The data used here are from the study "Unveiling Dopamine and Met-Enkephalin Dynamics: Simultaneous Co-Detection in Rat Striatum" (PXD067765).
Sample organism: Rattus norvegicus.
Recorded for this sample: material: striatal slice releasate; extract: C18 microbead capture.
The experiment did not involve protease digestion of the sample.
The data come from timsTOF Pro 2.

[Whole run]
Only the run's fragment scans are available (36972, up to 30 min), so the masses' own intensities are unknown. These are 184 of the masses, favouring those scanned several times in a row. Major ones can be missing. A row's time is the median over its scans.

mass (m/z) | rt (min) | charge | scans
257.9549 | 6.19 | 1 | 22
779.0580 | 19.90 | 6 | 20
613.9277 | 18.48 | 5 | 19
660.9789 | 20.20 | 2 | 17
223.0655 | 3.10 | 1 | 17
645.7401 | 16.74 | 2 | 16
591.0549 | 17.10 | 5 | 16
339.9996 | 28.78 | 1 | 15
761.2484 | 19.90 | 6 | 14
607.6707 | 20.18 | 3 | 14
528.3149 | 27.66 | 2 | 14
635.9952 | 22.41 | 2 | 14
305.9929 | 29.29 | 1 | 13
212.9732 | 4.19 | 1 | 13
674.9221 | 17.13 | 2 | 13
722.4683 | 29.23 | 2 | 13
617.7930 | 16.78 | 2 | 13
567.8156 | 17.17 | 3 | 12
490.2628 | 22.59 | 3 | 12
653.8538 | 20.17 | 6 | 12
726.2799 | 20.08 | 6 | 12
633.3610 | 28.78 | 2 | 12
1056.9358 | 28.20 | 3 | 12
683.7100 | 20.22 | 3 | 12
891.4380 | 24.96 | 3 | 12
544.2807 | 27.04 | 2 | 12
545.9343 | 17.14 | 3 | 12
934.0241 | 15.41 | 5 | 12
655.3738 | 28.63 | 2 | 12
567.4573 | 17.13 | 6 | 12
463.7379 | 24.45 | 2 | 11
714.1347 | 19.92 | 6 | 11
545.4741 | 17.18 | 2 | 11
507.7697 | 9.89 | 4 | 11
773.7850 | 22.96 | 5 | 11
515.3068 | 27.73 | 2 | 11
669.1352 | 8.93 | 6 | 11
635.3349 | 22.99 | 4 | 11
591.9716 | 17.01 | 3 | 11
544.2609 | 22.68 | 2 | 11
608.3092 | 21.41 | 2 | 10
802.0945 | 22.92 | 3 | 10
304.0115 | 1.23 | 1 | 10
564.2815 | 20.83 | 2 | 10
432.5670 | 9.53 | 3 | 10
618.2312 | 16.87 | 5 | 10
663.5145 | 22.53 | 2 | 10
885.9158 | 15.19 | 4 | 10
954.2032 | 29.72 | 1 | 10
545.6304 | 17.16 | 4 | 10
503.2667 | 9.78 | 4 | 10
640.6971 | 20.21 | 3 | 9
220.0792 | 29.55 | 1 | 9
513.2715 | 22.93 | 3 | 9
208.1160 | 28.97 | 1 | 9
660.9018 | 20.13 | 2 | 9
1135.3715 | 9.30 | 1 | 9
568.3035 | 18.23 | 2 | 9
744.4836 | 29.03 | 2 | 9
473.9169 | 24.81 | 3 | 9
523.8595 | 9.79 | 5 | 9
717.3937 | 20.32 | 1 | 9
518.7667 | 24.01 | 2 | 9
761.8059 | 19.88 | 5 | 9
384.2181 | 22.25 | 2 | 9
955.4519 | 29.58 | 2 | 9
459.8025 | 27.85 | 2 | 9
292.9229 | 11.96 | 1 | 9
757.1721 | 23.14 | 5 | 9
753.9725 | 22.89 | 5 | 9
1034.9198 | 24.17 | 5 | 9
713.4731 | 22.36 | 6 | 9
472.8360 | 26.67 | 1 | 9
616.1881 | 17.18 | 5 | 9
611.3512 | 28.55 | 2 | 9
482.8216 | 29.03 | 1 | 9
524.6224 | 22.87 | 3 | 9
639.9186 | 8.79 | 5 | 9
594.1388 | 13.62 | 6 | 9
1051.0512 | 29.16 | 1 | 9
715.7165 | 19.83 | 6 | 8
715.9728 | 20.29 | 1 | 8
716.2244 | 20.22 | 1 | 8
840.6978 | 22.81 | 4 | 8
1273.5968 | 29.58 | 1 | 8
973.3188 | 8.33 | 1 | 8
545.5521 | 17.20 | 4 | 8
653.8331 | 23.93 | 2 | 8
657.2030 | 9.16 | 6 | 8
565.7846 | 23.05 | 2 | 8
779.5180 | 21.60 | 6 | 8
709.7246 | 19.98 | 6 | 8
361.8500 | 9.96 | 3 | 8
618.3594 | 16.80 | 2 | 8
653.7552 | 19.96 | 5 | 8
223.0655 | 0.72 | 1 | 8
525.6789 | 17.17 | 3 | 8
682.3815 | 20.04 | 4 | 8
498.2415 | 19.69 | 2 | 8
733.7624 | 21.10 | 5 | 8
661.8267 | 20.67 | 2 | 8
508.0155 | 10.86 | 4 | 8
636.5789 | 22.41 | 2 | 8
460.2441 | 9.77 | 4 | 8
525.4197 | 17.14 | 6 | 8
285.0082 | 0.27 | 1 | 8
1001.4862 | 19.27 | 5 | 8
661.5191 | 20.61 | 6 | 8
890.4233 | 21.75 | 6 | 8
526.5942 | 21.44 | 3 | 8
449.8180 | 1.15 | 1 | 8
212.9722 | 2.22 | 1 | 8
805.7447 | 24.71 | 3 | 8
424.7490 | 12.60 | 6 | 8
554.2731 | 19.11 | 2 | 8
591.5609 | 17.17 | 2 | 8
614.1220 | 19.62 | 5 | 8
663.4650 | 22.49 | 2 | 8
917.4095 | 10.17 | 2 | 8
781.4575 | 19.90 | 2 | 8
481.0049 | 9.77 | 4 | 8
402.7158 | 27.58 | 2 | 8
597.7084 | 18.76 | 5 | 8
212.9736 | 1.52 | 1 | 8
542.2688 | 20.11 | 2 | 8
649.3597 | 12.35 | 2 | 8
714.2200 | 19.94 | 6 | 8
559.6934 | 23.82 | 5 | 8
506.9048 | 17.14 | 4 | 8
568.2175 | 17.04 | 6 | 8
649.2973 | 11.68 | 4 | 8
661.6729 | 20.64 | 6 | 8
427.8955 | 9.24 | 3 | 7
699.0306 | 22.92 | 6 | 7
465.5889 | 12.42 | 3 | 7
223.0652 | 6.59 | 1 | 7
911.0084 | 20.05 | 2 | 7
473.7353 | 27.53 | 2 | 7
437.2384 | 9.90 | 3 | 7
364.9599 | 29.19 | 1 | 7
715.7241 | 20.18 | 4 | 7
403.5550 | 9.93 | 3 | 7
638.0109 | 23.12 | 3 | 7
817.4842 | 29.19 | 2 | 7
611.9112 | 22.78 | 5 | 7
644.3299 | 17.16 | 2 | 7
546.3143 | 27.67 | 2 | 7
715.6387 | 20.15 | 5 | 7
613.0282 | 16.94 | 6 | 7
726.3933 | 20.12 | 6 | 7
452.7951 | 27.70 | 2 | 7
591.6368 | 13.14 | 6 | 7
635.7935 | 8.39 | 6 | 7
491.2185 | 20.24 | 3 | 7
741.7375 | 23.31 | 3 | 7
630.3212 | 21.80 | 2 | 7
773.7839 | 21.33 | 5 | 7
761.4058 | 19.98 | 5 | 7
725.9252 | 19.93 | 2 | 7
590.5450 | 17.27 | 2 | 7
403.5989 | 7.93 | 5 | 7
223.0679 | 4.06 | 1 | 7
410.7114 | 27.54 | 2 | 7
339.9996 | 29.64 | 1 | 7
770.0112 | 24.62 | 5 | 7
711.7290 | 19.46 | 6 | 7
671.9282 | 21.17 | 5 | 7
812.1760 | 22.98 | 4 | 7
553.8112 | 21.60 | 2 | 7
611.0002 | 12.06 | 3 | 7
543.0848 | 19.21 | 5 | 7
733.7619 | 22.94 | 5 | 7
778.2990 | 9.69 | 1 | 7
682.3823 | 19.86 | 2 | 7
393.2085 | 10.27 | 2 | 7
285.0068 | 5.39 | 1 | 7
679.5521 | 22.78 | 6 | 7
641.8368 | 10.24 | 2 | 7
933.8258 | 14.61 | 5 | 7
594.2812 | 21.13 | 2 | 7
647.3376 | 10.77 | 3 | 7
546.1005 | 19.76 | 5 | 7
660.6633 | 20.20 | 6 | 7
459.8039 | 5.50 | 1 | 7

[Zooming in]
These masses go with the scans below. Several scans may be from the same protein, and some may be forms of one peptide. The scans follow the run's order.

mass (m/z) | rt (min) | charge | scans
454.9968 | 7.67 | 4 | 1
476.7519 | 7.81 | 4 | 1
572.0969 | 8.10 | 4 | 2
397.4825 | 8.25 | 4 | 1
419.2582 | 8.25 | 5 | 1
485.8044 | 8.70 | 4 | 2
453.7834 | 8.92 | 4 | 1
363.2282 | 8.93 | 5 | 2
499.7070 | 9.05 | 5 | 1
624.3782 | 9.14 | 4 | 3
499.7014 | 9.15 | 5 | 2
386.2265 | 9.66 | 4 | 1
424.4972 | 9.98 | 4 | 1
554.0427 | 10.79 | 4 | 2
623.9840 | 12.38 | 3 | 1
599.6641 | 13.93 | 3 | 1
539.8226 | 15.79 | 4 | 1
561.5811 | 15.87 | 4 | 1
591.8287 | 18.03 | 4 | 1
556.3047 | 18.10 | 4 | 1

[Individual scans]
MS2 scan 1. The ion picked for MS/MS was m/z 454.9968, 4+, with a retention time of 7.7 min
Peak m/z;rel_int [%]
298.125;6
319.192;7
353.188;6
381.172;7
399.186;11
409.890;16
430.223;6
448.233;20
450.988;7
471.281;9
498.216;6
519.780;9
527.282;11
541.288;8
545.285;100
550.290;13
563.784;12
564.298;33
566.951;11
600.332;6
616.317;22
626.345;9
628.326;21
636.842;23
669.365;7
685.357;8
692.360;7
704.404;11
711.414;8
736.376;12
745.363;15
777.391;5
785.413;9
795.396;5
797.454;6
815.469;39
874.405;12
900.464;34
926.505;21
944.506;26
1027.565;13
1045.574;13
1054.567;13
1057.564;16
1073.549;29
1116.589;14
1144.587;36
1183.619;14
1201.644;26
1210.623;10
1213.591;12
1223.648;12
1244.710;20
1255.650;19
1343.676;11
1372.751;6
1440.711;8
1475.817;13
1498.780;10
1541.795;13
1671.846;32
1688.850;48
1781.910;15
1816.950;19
Ions assigned: 319.192 (y3+); 448.233 (y4+); 545.285 (y5+); 616.317 (y6+); 745.363 (y7+); 874.405 (y8+); 1688.850 (y15+); 815.469 (b7+); 1201.644 (b10+); 636.842 (b11++); 685.357 (b12++); 1498.780 (b13+); 785.413 (b14++); 430.223 (y4-H2O+); 527.282 (y5-H2O+); 1671.846 (y15-NH3+); 711.414 (b6-NH3+); 797.454 (b7-H2O+); 926.505 (b8-NH3+); 1054.567 (b9-H2O+); 1183.619 (b10-H2O+); 1255.650 (b11-NH3+); 628.326 (b11-NH3++); 1816.950 (p+); 399.186 (int PEAT)
Best candidate: KSVRKESKEEAPEATK
Match confidence: 99%

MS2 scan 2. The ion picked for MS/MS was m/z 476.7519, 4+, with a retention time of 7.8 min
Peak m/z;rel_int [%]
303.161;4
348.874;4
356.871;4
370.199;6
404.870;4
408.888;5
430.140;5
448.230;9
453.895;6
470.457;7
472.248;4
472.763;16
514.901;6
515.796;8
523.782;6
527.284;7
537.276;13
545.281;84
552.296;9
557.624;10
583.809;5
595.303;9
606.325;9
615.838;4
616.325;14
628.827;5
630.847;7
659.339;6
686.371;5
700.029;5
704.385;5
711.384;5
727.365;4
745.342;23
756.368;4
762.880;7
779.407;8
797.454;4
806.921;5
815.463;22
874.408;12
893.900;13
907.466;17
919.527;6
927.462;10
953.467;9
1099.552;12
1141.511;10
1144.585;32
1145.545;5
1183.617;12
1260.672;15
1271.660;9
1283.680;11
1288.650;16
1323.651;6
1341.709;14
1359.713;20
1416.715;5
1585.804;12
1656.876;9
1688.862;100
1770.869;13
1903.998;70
Against scan 1, the neutral mass is about 87.02 Da heavier. Recurring here: that scan's y4+, y5+, y6+, y8+ and y15+. Shifted by that mass: scan 1's b10+ to 1288.650 (b11+ here), b13+ to 1585.804 (b14+ here).
Ions assigned: 448.230 (y4+); 545.281 (y5+); 616.325 (y6+); 874.408 (y8+); 1688.862 (y15+); 606.325 (y16+++); 303.161 (b3+); 815.463 (b7+); 515.796 (b9++); 1288.650 (b11+); 1359.713 (b12+); 453.895 (b12+++); 1585.804 (b14+); 1656.876 (b15+); 527.284 (y5-H2O+); 727.365 (y7-H2O+); 797.454 (b7-H2O+); 1271.660 (b11-NH3+); 1341.709 (b12-H2O+); 1260.672 (a11+); 472.248 (p-H2O++++); 1903.998 (p+)
Best candidate: SKSVRKESKEEAPEATK
Match confidence: 99%

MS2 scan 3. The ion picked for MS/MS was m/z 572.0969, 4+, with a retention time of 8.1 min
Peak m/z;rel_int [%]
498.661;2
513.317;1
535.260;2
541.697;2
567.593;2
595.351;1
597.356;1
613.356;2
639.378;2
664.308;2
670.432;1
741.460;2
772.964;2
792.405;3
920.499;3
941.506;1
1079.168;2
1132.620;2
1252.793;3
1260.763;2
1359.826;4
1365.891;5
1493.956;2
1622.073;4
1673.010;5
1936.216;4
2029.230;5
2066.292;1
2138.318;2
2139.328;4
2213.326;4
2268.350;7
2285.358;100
Ions assigned: 535.260 (y5+); 664.308 (y6+); 792.405 (y7+); 920.499 (y8+); 1132.620 (y10+); 1260.763 (y11+); 1359.826 (y12+); 772.964 (y14++); 1673.010 (y15+); 639.378 (y17+++); 2029.230 (y18+); 1079.168 (y19++); 613.356 (b6+); 741.460 (b7+); 513.317 (b10++); 1252.793 (b12+); 1365.891 (b13+); 1493.956 (b14+); 498.661 (b14+++); 1622.073 (b15+); 1936.216 (b18+); 2138.318 (b20+); 2139.328 (y19-H2O+); 595.351 (b6-H2O+); 567.593 (p-H2O++++); 2285.358 (p+)
Best candidate: AGKLKDKGKVKVIKKEGKTTE
Match confidence: 99%

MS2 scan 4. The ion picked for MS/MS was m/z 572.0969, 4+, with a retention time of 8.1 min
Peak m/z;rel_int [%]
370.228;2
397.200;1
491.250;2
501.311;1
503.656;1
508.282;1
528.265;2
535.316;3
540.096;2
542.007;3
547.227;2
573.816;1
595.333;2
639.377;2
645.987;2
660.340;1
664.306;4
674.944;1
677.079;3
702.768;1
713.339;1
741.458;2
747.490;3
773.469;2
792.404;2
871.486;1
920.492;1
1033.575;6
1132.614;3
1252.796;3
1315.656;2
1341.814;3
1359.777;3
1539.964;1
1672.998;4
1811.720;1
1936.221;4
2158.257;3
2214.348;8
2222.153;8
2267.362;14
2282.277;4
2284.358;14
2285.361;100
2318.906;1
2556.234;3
The same precursor as scan 3 and at about the same time. Shared peaks include scan 3's b12+, b18+, y6+, y7+, y8+, y10+, y15+ and y17+++.
Ions assigned: 664.306 (y6+); 792.404 (y7+); 920.492 (y8+); 1033.575 (y9+); 1132.614 (y10+); 1359.777 (y12+); 1672.998 (y15+); 639.377 (y17+++); 677.079 (y18+++); 2214.348 (y20+); 741.458 (b7+); 1252.796 (b12+); 747.490 (b14++); 1936.221 (b18+); 508.282 (y9-H2O++); 1341.814 (y12-H2O+); 595.333 (b6-H2O+); 674.944 (b13-NH3++); 2285.361 (p+)
Best candidate: AGKLKDKGKVKVIKKEGKTTE
Match confidence: 99%

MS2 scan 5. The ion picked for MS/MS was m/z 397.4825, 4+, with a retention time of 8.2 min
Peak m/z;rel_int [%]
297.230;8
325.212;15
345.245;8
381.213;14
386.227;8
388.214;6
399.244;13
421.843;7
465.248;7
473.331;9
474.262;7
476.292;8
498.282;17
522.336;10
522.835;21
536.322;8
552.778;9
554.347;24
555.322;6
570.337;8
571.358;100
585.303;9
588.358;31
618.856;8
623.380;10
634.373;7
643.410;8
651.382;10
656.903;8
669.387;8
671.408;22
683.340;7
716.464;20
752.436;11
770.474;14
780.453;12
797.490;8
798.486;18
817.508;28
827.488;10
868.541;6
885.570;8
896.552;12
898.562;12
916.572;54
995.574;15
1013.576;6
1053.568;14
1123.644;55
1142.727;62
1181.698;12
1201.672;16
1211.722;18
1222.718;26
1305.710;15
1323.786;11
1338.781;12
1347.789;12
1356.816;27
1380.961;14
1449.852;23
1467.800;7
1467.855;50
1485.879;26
Ions assigned: 345.245 (y3+); 473.331 (y4+); 588.358 (y5+); 716.464 (y6+); 817.508 (y7+); 916.572 (y8+); 522.835 (y9++); 571.358 (y10++); 1356.816 (y12+); 1485.879 (y13+); 671.408 (b12++); 570.337 (y5-H2O+); 898.562 (y8-H2O+); 1338.781 (y12-H2O+); 1467.855 (y13-H2O+); 752.436 (b7-H2O+); 1323.786 (b12-H2O+); 669.387 (int PKVTKD)
Best candidate: TESKPKVTKDKVVK
Match confidence: 90%

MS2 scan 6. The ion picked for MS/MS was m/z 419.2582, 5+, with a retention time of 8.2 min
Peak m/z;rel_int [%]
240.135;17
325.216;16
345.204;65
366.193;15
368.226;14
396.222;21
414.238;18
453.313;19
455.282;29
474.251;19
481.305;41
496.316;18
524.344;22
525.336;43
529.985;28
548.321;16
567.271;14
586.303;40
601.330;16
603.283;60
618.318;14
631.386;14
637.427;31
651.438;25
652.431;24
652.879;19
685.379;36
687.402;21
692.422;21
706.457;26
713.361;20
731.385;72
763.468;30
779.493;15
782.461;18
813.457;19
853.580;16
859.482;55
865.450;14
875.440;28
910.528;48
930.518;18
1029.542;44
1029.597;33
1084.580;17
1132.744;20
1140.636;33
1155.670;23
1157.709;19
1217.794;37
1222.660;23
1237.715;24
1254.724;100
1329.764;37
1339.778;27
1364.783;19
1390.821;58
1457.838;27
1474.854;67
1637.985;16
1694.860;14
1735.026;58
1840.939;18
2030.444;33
Ions assigned: 345.204 (y3+); 474.251 (y4+); 603.283 (y5+); 731.385 (y6+); 366.193 (y6++); 859.482 (y7+); 930.518 (y8+); 1029.597 (y9+); 1157.709 (y10+); 1254.724 (y11+); 1637.985 (y15+); 1735.026 (y16+); 455.282 (b4+); 713.361 (y6-H2O+); 1140.636 (y10-NH3+); 1237.715 (y11-NH3+); 1364.783 (y12-H2O+); 692.422 (b7-H2O+); 240.135 (int PAA); 325.216 (int PKV); 368.226 (int KPAA); 453.313 (int KPKV); 481.305 (int PAALK); 524.344 (int PKVAK)
Best candidate: TKKPAALKPKVAKKEEPTK
Match confidence: 99%

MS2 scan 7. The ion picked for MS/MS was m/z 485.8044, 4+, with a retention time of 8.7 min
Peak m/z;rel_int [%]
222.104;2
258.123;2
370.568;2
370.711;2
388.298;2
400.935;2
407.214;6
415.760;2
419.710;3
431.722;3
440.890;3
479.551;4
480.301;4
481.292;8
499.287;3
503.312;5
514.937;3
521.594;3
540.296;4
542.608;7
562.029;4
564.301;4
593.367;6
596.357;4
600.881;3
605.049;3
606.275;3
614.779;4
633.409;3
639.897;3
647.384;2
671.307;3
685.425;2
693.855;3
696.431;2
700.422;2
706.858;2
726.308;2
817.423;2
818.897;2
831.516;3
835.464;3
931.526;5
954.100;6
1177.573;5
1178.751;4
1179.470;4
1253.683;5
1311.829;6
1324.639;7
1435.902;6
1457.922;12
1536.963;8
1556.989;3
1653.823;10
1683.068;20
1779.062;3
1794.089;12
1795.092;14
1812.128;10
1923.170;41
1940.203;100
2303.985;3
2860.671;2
Ions assigned: 503.312 (y4+); 831.516 (y7+); 480.301 (y8++); 400.935 (y10+++); 1457.922 (y12+); 1683.068 (y14+); 1812.128 (y15+); 370.711 (b6++); 370.568 (b9+++); 1794.089 (b15+); 700.422 (y6-H2O+); 1311.829 (y11-H2O+); 1795.092 (y15-NH3+); 593.367 (b5-H2O+); 481.292 (p-H2O++++); 1940.203 (p+)
Best candidate: KEPKKEIKKISKDIKK
Match confidence: 99%

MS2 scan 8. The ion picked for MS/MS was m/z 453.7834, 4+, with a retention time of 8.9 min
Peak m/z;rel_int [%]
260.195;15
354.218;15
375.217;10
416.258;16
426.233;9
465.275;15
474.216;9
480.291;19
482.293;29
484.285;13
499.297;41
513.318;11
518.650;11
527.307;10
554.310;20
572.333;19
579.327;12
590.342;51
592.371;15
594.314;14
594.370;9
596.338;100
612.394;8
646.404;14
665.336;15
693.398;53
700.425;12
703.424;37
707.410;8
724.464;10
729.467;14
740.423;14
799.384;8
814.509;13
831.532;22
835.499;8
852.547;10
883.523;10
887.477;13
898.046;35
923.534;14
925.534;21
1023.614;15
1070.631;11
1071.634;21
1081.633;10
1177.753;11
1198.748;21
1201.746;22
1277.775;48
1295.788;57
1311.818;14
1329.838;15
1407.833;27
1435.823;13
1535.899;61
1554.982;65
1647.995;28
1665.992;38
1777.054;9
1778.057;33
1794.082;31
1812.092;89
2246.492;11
Against scan 7, the neutral mass is about 128.08 Da lighter. Moved by the same mass, divided by the ion's charge: that scan's b15+ to 1665.992 (b14+ here), y7+ to 703.424 (y6+ here), y8++ to 416.258 (y7++ here), y12+ to 1329.838 (y11+ here), y14+ to 1554.982 (y13+ here).
Ions assigned: 260.195 (y2+); 375.217 (y3+); 590.342 (y5+); 703.424 (y6+); 831.532 (y7+); 416.258 (y7++); 1201.746 (y10+); 1329.838 (y11+); 729.467 (y12++); 1554.982 (y13+); 740.423 (b6+); 1665.992 (b14+); 572.333 (y5-H2O+); 814.509 (y7-NH3+); 592.371 (y10-H2O++); 1311.818 (y11-H2O+); 465.275 (b4-H2O+); 594.370 (b5-NH3+); 835.499 (b7-H2O+); 482.293 (b8-H2O++); 646.404 (b11-H2O++); 1535.899 (b13-NH3+); 1647.995 (b14-H2O+); 1812.092 (p+); 724.464 (int PKKEIK)
Best candidate: KEPKKEIKKISKDIK
Match confidence: 98%

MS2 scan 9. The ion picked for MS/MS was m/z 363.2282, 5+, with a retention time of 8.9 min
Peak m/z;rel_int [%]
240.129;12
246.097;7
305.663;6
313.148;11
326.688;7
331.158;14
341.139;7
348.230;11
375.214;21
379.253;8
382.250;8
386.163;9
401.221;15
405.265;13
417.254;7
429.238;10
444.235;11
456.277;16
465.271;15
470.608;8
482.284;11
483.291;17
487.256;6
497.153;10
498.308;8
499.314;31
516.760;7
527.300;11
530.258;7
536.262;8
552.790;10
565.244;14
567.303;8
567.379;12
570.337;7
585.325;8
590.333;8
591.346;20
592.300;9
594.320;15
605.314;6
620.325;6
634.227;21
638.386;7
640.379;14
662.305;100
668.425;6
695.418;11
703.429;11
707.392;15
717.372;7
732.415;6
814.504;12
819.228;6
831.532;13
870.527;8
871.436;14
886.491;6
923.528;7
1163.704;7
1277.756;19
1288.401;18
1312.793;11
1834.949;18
The same neutral mass as scan 8, at another charge and at about the same time. The peaks in common include that scan's y3+, y5+, y6+ and y7+.
Ions assigned: 375.214 (y3+); 590.333 (y5+); 703.429 (y6+); 831.532 (y7+); 483.291 (b4+); 814.504 (y7-NH3+); 1312.793 (y11-NH3+); 240.129 (b2-H2O+); 465.271 (b4-H2O+); 482.284 (b8-H2O++)
Best candidate: KEPKKEIKKISKDIK
Match confidence: 90%

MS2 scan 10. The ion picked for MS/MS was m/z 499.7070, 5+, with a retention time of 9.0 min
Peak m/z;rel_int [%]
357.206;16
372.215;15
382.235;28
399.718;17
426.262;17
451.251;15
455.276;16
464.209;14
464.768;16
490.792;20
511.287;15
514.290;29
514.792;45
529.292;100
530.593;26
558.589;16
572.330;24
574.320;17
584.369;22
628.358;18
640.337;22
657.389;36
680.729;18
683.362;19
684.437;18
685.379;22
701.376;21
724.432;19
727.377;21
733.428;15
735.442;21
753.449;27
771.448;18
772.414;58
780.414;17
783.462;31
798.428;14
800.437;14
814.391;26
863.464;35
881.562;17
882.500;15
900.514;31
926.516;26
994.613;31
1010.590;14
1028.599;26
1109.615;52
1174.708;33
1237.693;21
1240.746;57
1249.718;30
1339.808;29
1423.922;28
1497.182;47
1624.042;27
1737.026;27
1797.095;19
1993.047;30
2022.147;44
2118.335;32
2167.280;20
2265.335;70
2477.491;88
Ions assigned: 529.292 (y5+); 657.389 (y6+); 772.414 (y7+); 900.514 (y8+); 1028.599 (y9+); 514.792 (y9++); 1240.746 (y11+); 1339.808 (y12+); 680.729 (y18+++); 2265.335 (y20+); 514.290 (b9++); 357.206 (y3-H2O+); 511.287 (y5-H2O+); 882.500 (y8-H2O+); 1010.590 (y9-H2O+); 2022.147 (y18-H2O+); 1174.708 (y21-H2O++); 1237.693 (b11-NH3+); 372.215 (int KKD); 382.235 (int PGKV); 426.262 (int TPKV)
Best candidate: KTPKVESKEKVIVKKDKPGKVE
Match confidence: 99%

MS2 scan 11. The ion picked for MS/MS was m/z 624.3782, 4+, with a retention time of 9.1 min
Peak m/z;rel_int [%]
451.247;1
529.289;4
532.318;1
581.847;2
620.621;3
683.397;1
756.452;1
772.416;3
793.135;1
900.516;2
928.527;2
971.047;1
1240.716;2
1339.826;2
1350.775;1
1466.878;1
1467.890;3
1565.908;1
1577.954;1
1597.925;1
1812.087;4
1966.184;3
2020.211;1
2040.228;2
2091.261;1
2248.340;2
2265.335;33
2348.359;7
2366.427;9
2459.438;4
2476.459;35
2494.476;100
Same neutral mass as scan 10, in a different charge state and at about the same time. Recurring here: scan 10's y5+, y7+, y8+, y12+ and y20+.
Ions assigned: 529.289 (y5+); 772.416 (y7+); 900.516 (y8+); 1240.716 (y11+); 1339.826 (y12+); 1467.890 (y13+); 1812.087 (y16+); 971.047 (y17++); 2040.228 (y18+); 2265.335 (y20+); 2366.427 (y21+); 683.397 (b6+); 1466.878 (b13+); 532.318 (b14+++); 1966.184 (b17+); 2248.340 (b20+); 2348.359 (y21-H2O+); 1350.775 (b12-NH3+); 1577.954 (b14-NH3+); 2494.476 (p+)
Best candidate: KTPKVESKEKVIVKKDKPGKVE
Match confidence: 99%

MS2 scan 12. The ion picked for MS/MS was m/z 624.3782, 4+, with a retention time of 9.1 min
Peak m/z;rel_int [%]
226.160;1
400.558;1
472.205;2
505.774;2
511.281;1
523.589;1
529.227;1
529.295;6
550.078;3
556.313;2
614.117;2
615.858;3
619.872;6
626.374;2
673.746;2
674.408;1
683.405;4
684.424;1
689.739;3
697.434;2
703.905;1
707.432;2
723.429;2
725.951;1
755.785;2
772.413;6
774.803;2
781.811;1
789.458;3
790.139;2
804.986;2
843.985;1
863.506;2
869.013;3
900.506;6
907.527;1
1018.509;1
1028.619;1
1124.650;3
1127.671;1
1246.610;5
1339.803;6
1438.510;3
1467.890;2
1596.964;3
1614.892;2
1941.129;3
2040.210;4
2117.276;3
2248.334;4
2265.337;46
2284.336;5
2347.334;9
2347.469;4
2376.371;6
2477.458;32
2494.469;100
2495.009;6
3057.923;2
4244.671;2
The same precursor as scan 11 and at about the same time. The peaks in common include scan 11's b20+, y5+, y7+, y8+, y12+, y13+, y18+ and y20+.
Ions assigned: 529.295 (y5+); 772.413 (y7+); 900.506 (y8+); 1028.619 (y9+); 1127.671 (y10+); 1339.803 (y12+); 1467.890 (y13+); 1596.964 (y14+); 1941.129 (y17+); 2040.210 (y18+); 723.429 (y19+++); 2265.337 (y20+); 755.785 (y20+++); 789.458 (y21+++); 683.405 (b6+); 684.424 (b12++); 707.432 (b19+++); 2248.334 (b20+); 1124.650 (b20++); 2347.469 (b21+); 511.281 (y5-H2O+); 725.951 (y13-NH3++); 505.774 (b9-NH3++); 619.872 (p-H2O++++); 2494.469 (p+)
Best candidate: KTPKVESKEKVIVKKDKPGKVE
Match confidence: 99%

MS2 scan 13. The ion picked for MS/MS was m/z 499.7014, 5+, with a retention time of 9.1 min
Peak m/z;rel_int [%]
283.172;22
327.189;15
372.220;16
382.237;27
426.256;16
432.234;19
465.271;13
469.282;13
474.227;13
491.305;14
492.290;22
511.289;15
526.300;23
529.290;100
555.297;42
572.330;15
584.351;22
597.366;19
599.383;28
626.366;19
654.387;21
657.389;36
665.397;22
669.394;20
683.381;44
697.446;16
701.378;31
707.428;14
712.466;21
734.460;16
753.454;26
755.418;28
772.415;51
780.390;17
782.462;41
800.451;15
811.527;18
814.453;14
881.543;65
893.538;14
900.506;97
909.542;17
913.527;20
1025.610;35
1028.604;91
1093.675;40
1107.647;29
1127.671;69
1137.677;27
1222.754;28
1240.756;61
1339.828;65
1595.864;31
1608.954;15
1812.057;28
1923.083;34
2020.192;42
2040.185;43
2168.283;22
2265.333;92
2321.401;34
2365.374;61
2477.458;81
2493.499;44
Same neutral mass as scan 11, in a different charge state and at about the same time. Recurring here: scan 11's y5+, y7+, y8+, y12+, y16+, y18+ and y20+.
Ions assigned: 529.290 (y5+); 657.389 (y6+); 772.415 (y7+); 900.506 (y8+); 1028.604 (y9+); 1127.671 (y10+); 1240.756 (y11+); 1339.828 (y12+); 734.460 (y13++); 1812.057 (y16+); 2040.185 (y18+); 2168.283 (y19+); 2265.333 (y20+); 707.428 (b19+++); 511.289 (y5-H2O+); 1222.754 (y11-H2O+); 1923.083 (y17-H2O+); 665.397 (b6-H2O+); 283.172 (int KPG); 372.220 (int KKD); 382.237 (int PGKV); 669.394 (int PKVESK)
Best candidate: KTPKVESKEKVIVKKDKPGKVE
Match confidence: 99%

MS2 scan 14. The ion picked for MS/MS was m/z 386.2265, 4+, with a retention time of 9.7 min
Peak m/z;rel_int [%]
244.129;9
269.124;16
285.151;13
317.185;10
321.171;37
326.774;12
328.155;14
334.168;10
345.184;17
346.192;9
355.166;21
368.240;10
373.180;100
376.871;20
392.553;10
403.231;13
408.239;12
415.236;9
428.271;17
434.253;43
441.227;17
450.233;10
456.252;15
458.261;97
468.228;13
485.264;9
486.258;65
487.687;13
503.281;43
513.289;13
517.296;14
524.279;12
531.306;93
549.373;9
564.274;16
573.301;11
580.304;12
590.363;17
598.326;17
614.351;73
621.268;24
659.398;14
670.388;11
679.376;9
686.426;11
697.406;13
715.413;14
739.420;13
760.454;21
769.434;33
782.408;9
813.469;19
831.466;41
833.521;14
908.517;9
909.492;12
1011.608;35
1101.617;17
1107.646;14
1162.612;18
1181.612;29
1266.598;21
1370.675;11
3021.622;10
Ions assigned: 321.171 (y3+); 434.253 (y4+); 531.306 (y5+); 659.398 (y6+); 760.454 (y7+); 373.180 (b3+); 486.258 (b4+); 614.351 (b5+); 513.289 (y5-H2O+); 813.469 (y8-H2O+); 456.252 (y9-NH3++); 269.124 (b2-NH3+); 355.166 (b3-H2O+); 345.184 (a3+); 458.261 (a4+); 346.192 (a3+ isotope)
Best candidate: RESLKPATKPLSSK
Match confidence: 99%

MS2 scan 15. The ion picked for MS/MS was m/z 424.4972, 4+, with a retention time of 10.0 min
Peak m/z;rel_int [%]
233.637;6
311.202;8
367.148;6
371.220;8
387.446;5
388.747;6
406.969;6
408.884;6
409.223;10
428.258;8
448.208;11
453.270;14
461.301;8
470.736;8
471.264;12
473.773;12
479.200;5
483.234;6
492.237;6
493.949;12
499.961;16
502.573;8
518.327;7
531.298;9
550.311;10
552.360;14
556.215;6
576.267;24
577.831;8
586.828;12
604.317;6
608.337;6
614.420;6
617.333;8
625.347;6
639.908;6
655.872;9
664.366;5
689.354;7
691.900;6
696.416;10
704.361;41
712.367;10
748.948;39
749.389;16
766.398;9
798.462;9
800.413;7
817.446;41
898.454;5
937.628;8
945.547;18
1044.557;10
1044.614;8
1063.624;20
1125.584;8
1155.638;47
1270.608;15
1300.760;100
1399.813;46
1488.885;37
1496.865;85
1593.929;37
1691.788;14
Ions assigned: 448.208 (y4+); 576.267 (y5+); 704.361 (y6+); 817.446 (y7+); 409.223 (y7++); 945.547 (y8+); 1044.614 (y9+); 586.828 (y10++); 1300.760 (y11+); 1399.813 (y12+); 1496.865 (y13+); 748.948 (y13++); 1593.929 (y14+); 800.413 (y7-NH3+); 1155.638 (y10-NH3+); 577.831 (y10-H2O++); 691.900 (y12-NH3++); 453.270 (int PVKQ)
Best candidate: TPPVKQVKLKQRADS
Match confidence: 99%

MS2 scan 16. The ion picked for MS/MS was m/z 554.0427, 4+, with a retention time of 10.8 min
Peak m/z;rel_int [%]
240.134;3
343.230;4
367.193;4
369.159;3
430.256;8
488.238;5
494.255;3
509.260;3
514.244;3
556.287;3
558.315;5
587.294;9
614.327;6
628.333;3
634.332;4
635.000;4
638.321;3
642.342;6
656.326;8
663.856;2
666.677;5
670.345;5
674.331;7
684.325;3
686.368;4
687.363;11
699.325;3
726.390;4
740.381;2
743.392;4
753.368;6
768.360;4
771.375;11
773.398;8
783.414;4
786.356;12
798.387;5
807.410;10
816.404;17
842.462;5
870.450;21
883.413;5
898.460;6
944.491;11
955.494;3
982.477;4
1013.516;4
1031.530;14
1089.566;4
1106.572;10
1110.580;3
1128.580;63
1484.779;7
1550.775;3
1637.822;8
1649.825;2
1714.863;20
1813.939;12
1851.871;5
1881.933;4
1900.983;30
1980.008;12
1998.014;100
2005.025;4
Ions assigned: 343.230 (y3+); 430.256 (y4+); 558.315 (y5+); 687.363 (y6+); 816.404 (y7+); 944.491 (y8+); 1031.530 (y9+); 1128.580 (y10+); 614.327 (y11++); 1484.779 (y13+); 807.410 (y14++); 1714.863 (y15+); 1813.939 (y16+); 1900.983 (y17+); 634.332 (y17+++); 1998.014 (y18+); 666.677 (y18+++); 670.345 (y6-NH3+); 798.387 (y7-H2O+); 1013.516 (y9-H2O+); 1110.580 (y10-H2O+); 556.287 (y10-NH3++); 898.460 (y16-H2O++); 1980.008 (y18-H2O+); 1637.822 (b15-H2O+); 514.244 (int PSVTE); 642.342 (int PSVTEK); 699.325 (int PSKEEQ)
Best candidate: SKPSVTEKEVPSKEEQSPVK
Match confidence: 99%

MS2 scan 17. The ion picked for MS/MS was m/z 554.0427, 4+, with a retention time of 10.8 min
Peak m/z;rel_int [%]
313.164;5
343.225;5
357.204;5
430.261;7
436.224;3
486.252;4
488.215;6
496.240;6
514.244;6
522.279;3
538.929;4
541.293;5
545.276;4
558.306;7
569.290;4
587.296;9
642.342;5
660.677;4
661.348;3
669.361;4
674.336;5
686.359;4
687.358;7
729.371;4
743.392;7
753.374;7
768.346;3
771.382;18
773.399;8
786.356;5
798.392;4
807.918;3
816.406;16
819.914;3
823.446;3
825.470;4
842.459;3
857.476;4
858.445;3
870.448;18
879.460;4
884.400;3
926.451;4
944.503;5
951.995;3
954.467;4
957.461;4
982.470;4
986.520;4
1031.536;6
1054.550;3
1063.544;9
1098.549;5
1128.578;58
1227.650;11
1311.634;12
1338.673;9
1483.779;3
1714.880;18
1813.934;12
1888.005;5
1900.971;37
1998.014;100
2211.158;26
The same precursor as scan 16 and at about the same time. Shared peaks include that scan's y7+, y8+, y9+, y10+, y15+, y16+, y17+ and y18+.
Ions assigned: 343.225 (y3+); 430.261 (y4+); 558.306 (y5+); 687.358 (y6+); 816.406 (y7+); 944.503 (y8+); 1031.536 (y9+); 1128.578 (y10+); 1227.650 (y11+); 1714.880 (y15+); 1813.934 (y16+); 1900.971 (y17+); 1998.014 (y18+); 1063.544 (y19++); 729.371 (b7+); 857.476 (b8+); 986.520 (b9+); 541.293 (y5-NH3+); 669.361 (y6-H2O+); 798.392 (y7-H2O+); 1338.673 (y12-H2O+); 1054.550 (y19-H2O++); 819.914 (b15-NH3++); 357.204 (int KEV); 486.252 (int EKEV); 514.244 (int PSVTE); 642.342 (int PSVTEK)
Best candidate: SKPSVTEKEVPSKEEQSPVK
Match confidence: 99%

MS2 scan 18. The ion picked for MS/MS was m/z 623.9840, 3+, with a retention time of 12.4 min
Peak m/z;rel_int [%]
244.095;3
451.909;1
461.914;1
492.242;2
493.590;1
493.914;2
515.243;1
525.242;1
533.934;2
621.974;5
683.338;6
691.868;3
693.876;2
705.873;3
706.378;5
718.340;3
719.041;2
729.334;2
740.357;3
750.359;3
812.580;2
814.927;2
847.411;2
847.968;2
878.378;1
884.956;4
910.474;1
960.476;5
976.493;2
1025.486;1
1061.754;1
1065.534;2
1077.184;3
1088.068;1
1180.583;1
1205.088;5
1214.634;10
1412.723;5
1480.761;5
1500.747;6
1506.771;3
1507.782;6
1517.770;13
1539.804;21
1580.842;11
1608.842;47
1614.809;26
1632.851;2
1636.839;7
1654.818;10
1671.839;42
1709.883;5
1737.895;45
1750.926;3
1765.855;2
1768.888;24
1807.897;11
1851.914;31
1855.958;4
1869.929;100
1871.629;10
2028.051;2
Ions assigned: 515.243 (y5+); 683.338 (y7+); 910.474 (y9+); 1025.486 (y10+); 1517.770 (y15+); 1614.809 (y16+); 1671.839 (y17+); 1768.888 (y18+); 884.956 (y18++); 960.476 (b10+); 1412.723 (b15+); 1608.842 (b17+); 1737.895 (b18+); 244.095 (y2-H2O+); 1500.747 (y15-NH3+); 1654.818 (y17-NH3+); 1750.926 (y18-H2O+); 1580.842 (a17+); 1709.883 (a18+); 1869.929 (p+)
Best candidate: TPGPPARAPDARPAGPVEN
Match confidence: 99%

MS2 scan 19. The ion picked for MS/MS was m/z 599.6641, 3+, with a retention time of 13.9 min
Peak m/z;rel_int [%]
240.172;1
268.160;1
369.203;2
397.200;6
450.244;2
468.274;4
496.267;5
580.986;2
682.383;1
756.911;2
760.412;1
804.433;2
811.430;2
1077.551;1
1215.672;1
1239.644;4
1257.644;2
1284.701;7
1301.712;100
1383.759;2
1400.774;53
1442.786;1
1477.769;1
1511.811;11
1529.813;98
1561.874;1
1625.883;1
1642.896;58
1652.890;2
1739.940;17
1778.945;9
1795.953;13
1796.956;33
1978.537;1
Ions assigned: 1301.712 (y11+); 1400.774 (y12+); 1529.813 (y13+); 1642.896 (y14+); 1739.940 (y15+); 268.160 (b3+); 397.200 (b4+); 496.267 (b5+); 1284.701 (y11-NH3+); 1383.759 (y12-NH3+); 1511.811 (y13-H2O+); 756.911 (y13-NH3++); 1625.883 (y14-NH3+); 240.172 (a3+); 369.203 (a4+); 468.274 (a5+); 1796.956 (p+); 682.383 (int PVVRTE)
Best candidate: GPIEVPVVRTEERKTS
Match confidence: 90%

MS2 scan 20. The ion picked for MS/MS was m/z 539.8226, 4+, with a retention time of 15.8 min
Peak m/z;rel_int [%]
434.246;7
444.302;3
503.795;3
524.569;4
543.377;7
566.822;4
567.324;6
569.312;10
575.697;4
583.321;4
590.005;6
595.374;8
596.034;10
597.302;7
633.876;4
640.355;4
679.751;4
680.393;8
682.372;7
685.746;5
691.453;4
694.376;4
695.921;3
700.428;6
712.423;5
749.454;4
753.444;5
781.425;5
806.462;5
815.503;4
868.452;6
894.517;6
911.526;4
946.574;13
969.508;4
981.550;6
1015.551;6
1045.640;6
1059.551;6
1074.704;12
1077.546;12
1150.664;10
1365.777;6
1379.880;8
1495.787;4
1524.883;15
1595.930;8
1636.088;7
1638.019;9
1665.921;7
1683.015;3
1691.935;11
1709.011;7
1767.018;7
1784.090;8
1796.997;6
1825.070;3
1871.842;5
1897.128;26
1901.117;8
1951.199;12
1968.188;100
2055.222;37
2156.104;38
Ions assigned: 444.302 (y4+); 543.377 (y5+); 946.574 (y8+); 1074.704 (y9+); 1683.015 (y14+); 1784.090 (y15+); 595.374 (y15+++); 1968.188 (y17+); 2055.222 (y18+); 685.746 (y18+++); 969.508 (b9+); 1897.128 (b17+); 691.453 (y12-NH3++); 1951.199 (y17-NH3+); 1595.930 (b14-H2O+); 1767.018 (b16-NH3+)
Best candidate: TSAITRQPNIKQKFVALLK
Match confidence: 98%

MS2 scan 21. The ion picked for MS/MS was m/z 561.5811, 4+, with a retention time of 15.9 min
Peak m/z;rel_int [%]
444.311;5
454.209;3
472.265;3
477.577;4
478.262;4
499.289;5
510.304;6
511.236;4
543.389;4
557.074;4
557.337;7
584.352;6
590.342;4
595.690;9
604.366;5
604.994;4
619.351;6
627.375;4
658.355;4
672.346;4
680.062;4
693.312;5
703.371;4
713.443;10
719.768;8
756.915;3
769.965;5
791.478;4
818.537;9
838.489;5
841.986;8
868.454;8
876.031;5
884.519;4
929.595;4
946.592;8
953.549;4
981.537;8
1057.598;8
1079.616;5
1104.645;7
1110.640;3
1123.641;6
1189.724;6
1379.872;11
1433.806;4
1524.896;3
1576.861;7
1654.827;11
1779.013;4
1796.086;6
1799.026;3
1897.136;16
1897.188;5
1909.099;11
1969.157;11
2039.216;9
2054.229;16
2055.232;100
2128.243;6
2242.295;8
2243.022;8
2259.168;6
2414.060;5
Against scan 20, the neutral mass is about 87.03 Da heavier. The peaks in common include that scan's y4+, y5+, y8+ and y18+.
Ions assigned: 444.311 (y4+); 543.389 (y5+); 818.537 (y7+); 946.592 (y8+); 1897.188 (y16+); 2055.232 (y18+); 929.595 (y8-NH3+); 841.986 (b15-H2O++); 557.074 (p-H2O++++); 557.337 (p-NH3++++); 499.289 (int ITRQ)
Best candidate: STSAITRQPNIKQKFVALLK
Match confidence: 90%

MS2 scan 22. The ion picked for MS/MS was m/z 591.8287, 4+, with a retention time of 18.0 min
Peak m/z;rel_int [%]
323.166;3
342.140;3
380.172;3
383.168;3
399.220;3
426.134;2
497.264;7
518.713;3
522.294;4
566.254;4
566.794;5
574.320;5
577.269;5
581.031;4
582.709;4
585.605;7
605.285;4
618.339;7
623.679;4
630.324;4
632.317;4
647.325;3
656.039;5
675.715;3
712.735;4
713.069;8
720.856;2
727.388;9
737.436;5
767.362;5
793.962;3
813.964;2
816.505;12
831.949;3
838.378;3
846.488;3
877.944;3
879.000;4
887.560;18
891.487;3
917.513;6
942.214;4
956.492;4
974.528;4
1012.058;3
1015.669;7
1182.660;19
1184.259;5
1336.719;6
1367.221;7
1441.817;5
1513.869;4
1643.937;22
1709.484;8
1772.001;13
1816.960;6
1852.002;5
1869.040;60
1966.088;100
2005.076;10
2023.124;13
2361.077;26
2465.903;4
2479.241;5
Ions assigned: 816.505 (y7+); 887.560 (y8+); 1015.669 (y9+); 793.962 (y14++); 1643.937 (y15+); 1772.001 (y16+); 1869.040 (y17+); 623.679 (y17+++); 1966.088 (y18+); 656.039 (y18+++); 2023.124 (y19+); 1012.058 (y19++); 712.735 (y20+++); 399.220 (b4+); 813.964 (y15-NH3++); 1852.002 (y17-NH3+); 974.528 (y18-H2O++); 2005.076 (y19-H2O+); 1182.660 (p++); 323.166 (int PPQ); 713.069 (y20+++ isotope)
Best candidate: LDLGPPQGNSEQIKAKLSRLSL
Match confidence: 90%

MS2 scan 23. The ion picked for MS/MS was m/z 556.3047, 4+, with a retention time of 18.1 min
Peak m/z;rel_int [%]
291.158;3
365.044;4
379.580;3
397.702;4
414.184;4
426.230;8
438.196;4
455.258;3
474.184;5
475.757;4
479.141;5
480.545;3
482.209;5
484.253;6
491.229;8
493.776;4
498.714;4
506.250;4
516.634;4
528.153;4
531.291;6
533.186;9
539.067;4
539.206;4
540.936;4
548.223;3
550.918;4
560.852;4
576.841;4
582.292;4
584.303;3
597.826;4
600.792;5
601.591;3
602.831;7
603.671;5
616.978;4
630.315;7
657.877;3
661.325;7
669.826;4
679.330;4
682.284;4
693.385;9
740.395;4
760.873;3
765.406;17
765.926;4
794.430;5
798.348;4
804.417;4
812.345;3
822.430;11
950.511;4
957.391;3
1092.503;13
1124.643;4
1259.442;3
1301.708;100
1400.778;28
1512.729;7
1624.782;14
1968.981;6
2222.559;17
Relative to scan 19, this peptide measures about 425.22 Da heavier. Recurring here: that scan's y11+ and y12+. Shifted by that mass: that scan's b3+ to 693.385 (b7+ here), b4+ to 822.430 (b8+ here).
Ions assigned: 602.831 (y10++); 1301.708 (y11+); 1400.778 (y12+); 765.406 (y13++); 426.230 (b4+); 693.385 (b7+); 822.430 (b8+); 804.417 (b8-H2O+); 794.430 (a8+)
Best candidate: PQVTGPIEVPVVRTEERKTS
Match confidence: 90%

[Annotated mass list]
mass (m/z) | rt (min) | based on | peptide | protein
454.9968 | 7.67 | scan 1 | KSVRKESKEEAPEATK | Map1b
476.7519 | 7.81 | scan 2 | SKSVRKESKEEAPEATK | Map1b
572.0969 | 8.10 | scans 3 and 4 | AGKLKDKGKVKVIKKEGKTTE | Map1b
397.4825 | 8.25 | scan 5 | TESKPKVTKDKVVK | Map1b
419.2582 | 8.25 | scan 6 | TKKPAALKPKVAKKEEPTK | Map1b
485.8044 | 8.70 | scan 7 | KEPKKEIKKISKDIKK | Map1b
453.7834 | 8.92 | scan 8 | KEPKKEIKKISKDIK | Map1b
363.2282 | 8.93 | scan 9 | KEPKKEIKKISKDIK | Map1b
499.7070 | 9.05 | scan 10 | KTPKVESKEKVIVKKDKPGKVE | Map1b
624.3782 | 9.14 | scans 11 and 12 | KTPKVESKEKVIVKKDKPGKVE | Map1b
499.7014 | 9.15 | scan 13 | KTPKVESKEKVIVKKDKPGKVE | Map1b
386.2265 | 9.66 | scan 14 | RESLKPATKPLSSK | Map1b
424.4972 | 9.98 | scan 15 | TPPVKQVKLKQRADS | Map1b
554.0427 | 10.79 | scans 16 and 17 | SKPSVTEKEVPSKEEQSPVK | Map1b
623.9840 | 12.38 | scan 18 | TPGPPARAPDARPAGPVEN | Lmtk3
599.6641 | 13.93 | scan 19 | GPIEVPVVRTEERKTS | Crip2
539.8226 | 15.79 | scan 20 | TSAITRQPNIKQKFVALLK | Pacs1
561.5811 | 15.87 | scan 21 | STSAITRQPNIKQKFVALLK | Pacs1
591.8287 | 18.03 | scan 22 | LDLGPPQGNSEQIKAKLSRLSL | Lmtk3
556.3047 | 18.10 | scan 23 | PQVTGPIEVPVVRTEERKTS | Crip2

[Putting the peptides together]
- Scans 1, 2, 3, 4, 5, 6, 7, 8, 9, 10, 11, 12, 13, 14, 15, 16 and 17: 11 peptides of Microtubule-associated protein 1B (Map1b, P15205). These scans cover residues 527-570, 576-617, 626-639, 724-739, 746-764 and 770-790 of its 2461 residues.
- Scans 18 and 22: 2 peptides of non-specific serine/threonine protein kinase (Lmtk3, F1LSB5). These scans cover residues 1209-1230 and 1432-1450 of its 1450 residues.
- Scans 19 and 23: 2 peptides of Cysteine-rich protein 2 (Crip2, P36201). These scans cover residues 85-104 of its 208 residues.
- Scans 20 and 21: 2 peptides of Phosphofurin acidic cluster sorting protein 1 (Pacs1, O88588). These scans cover residues 318-337 of its 961 residues.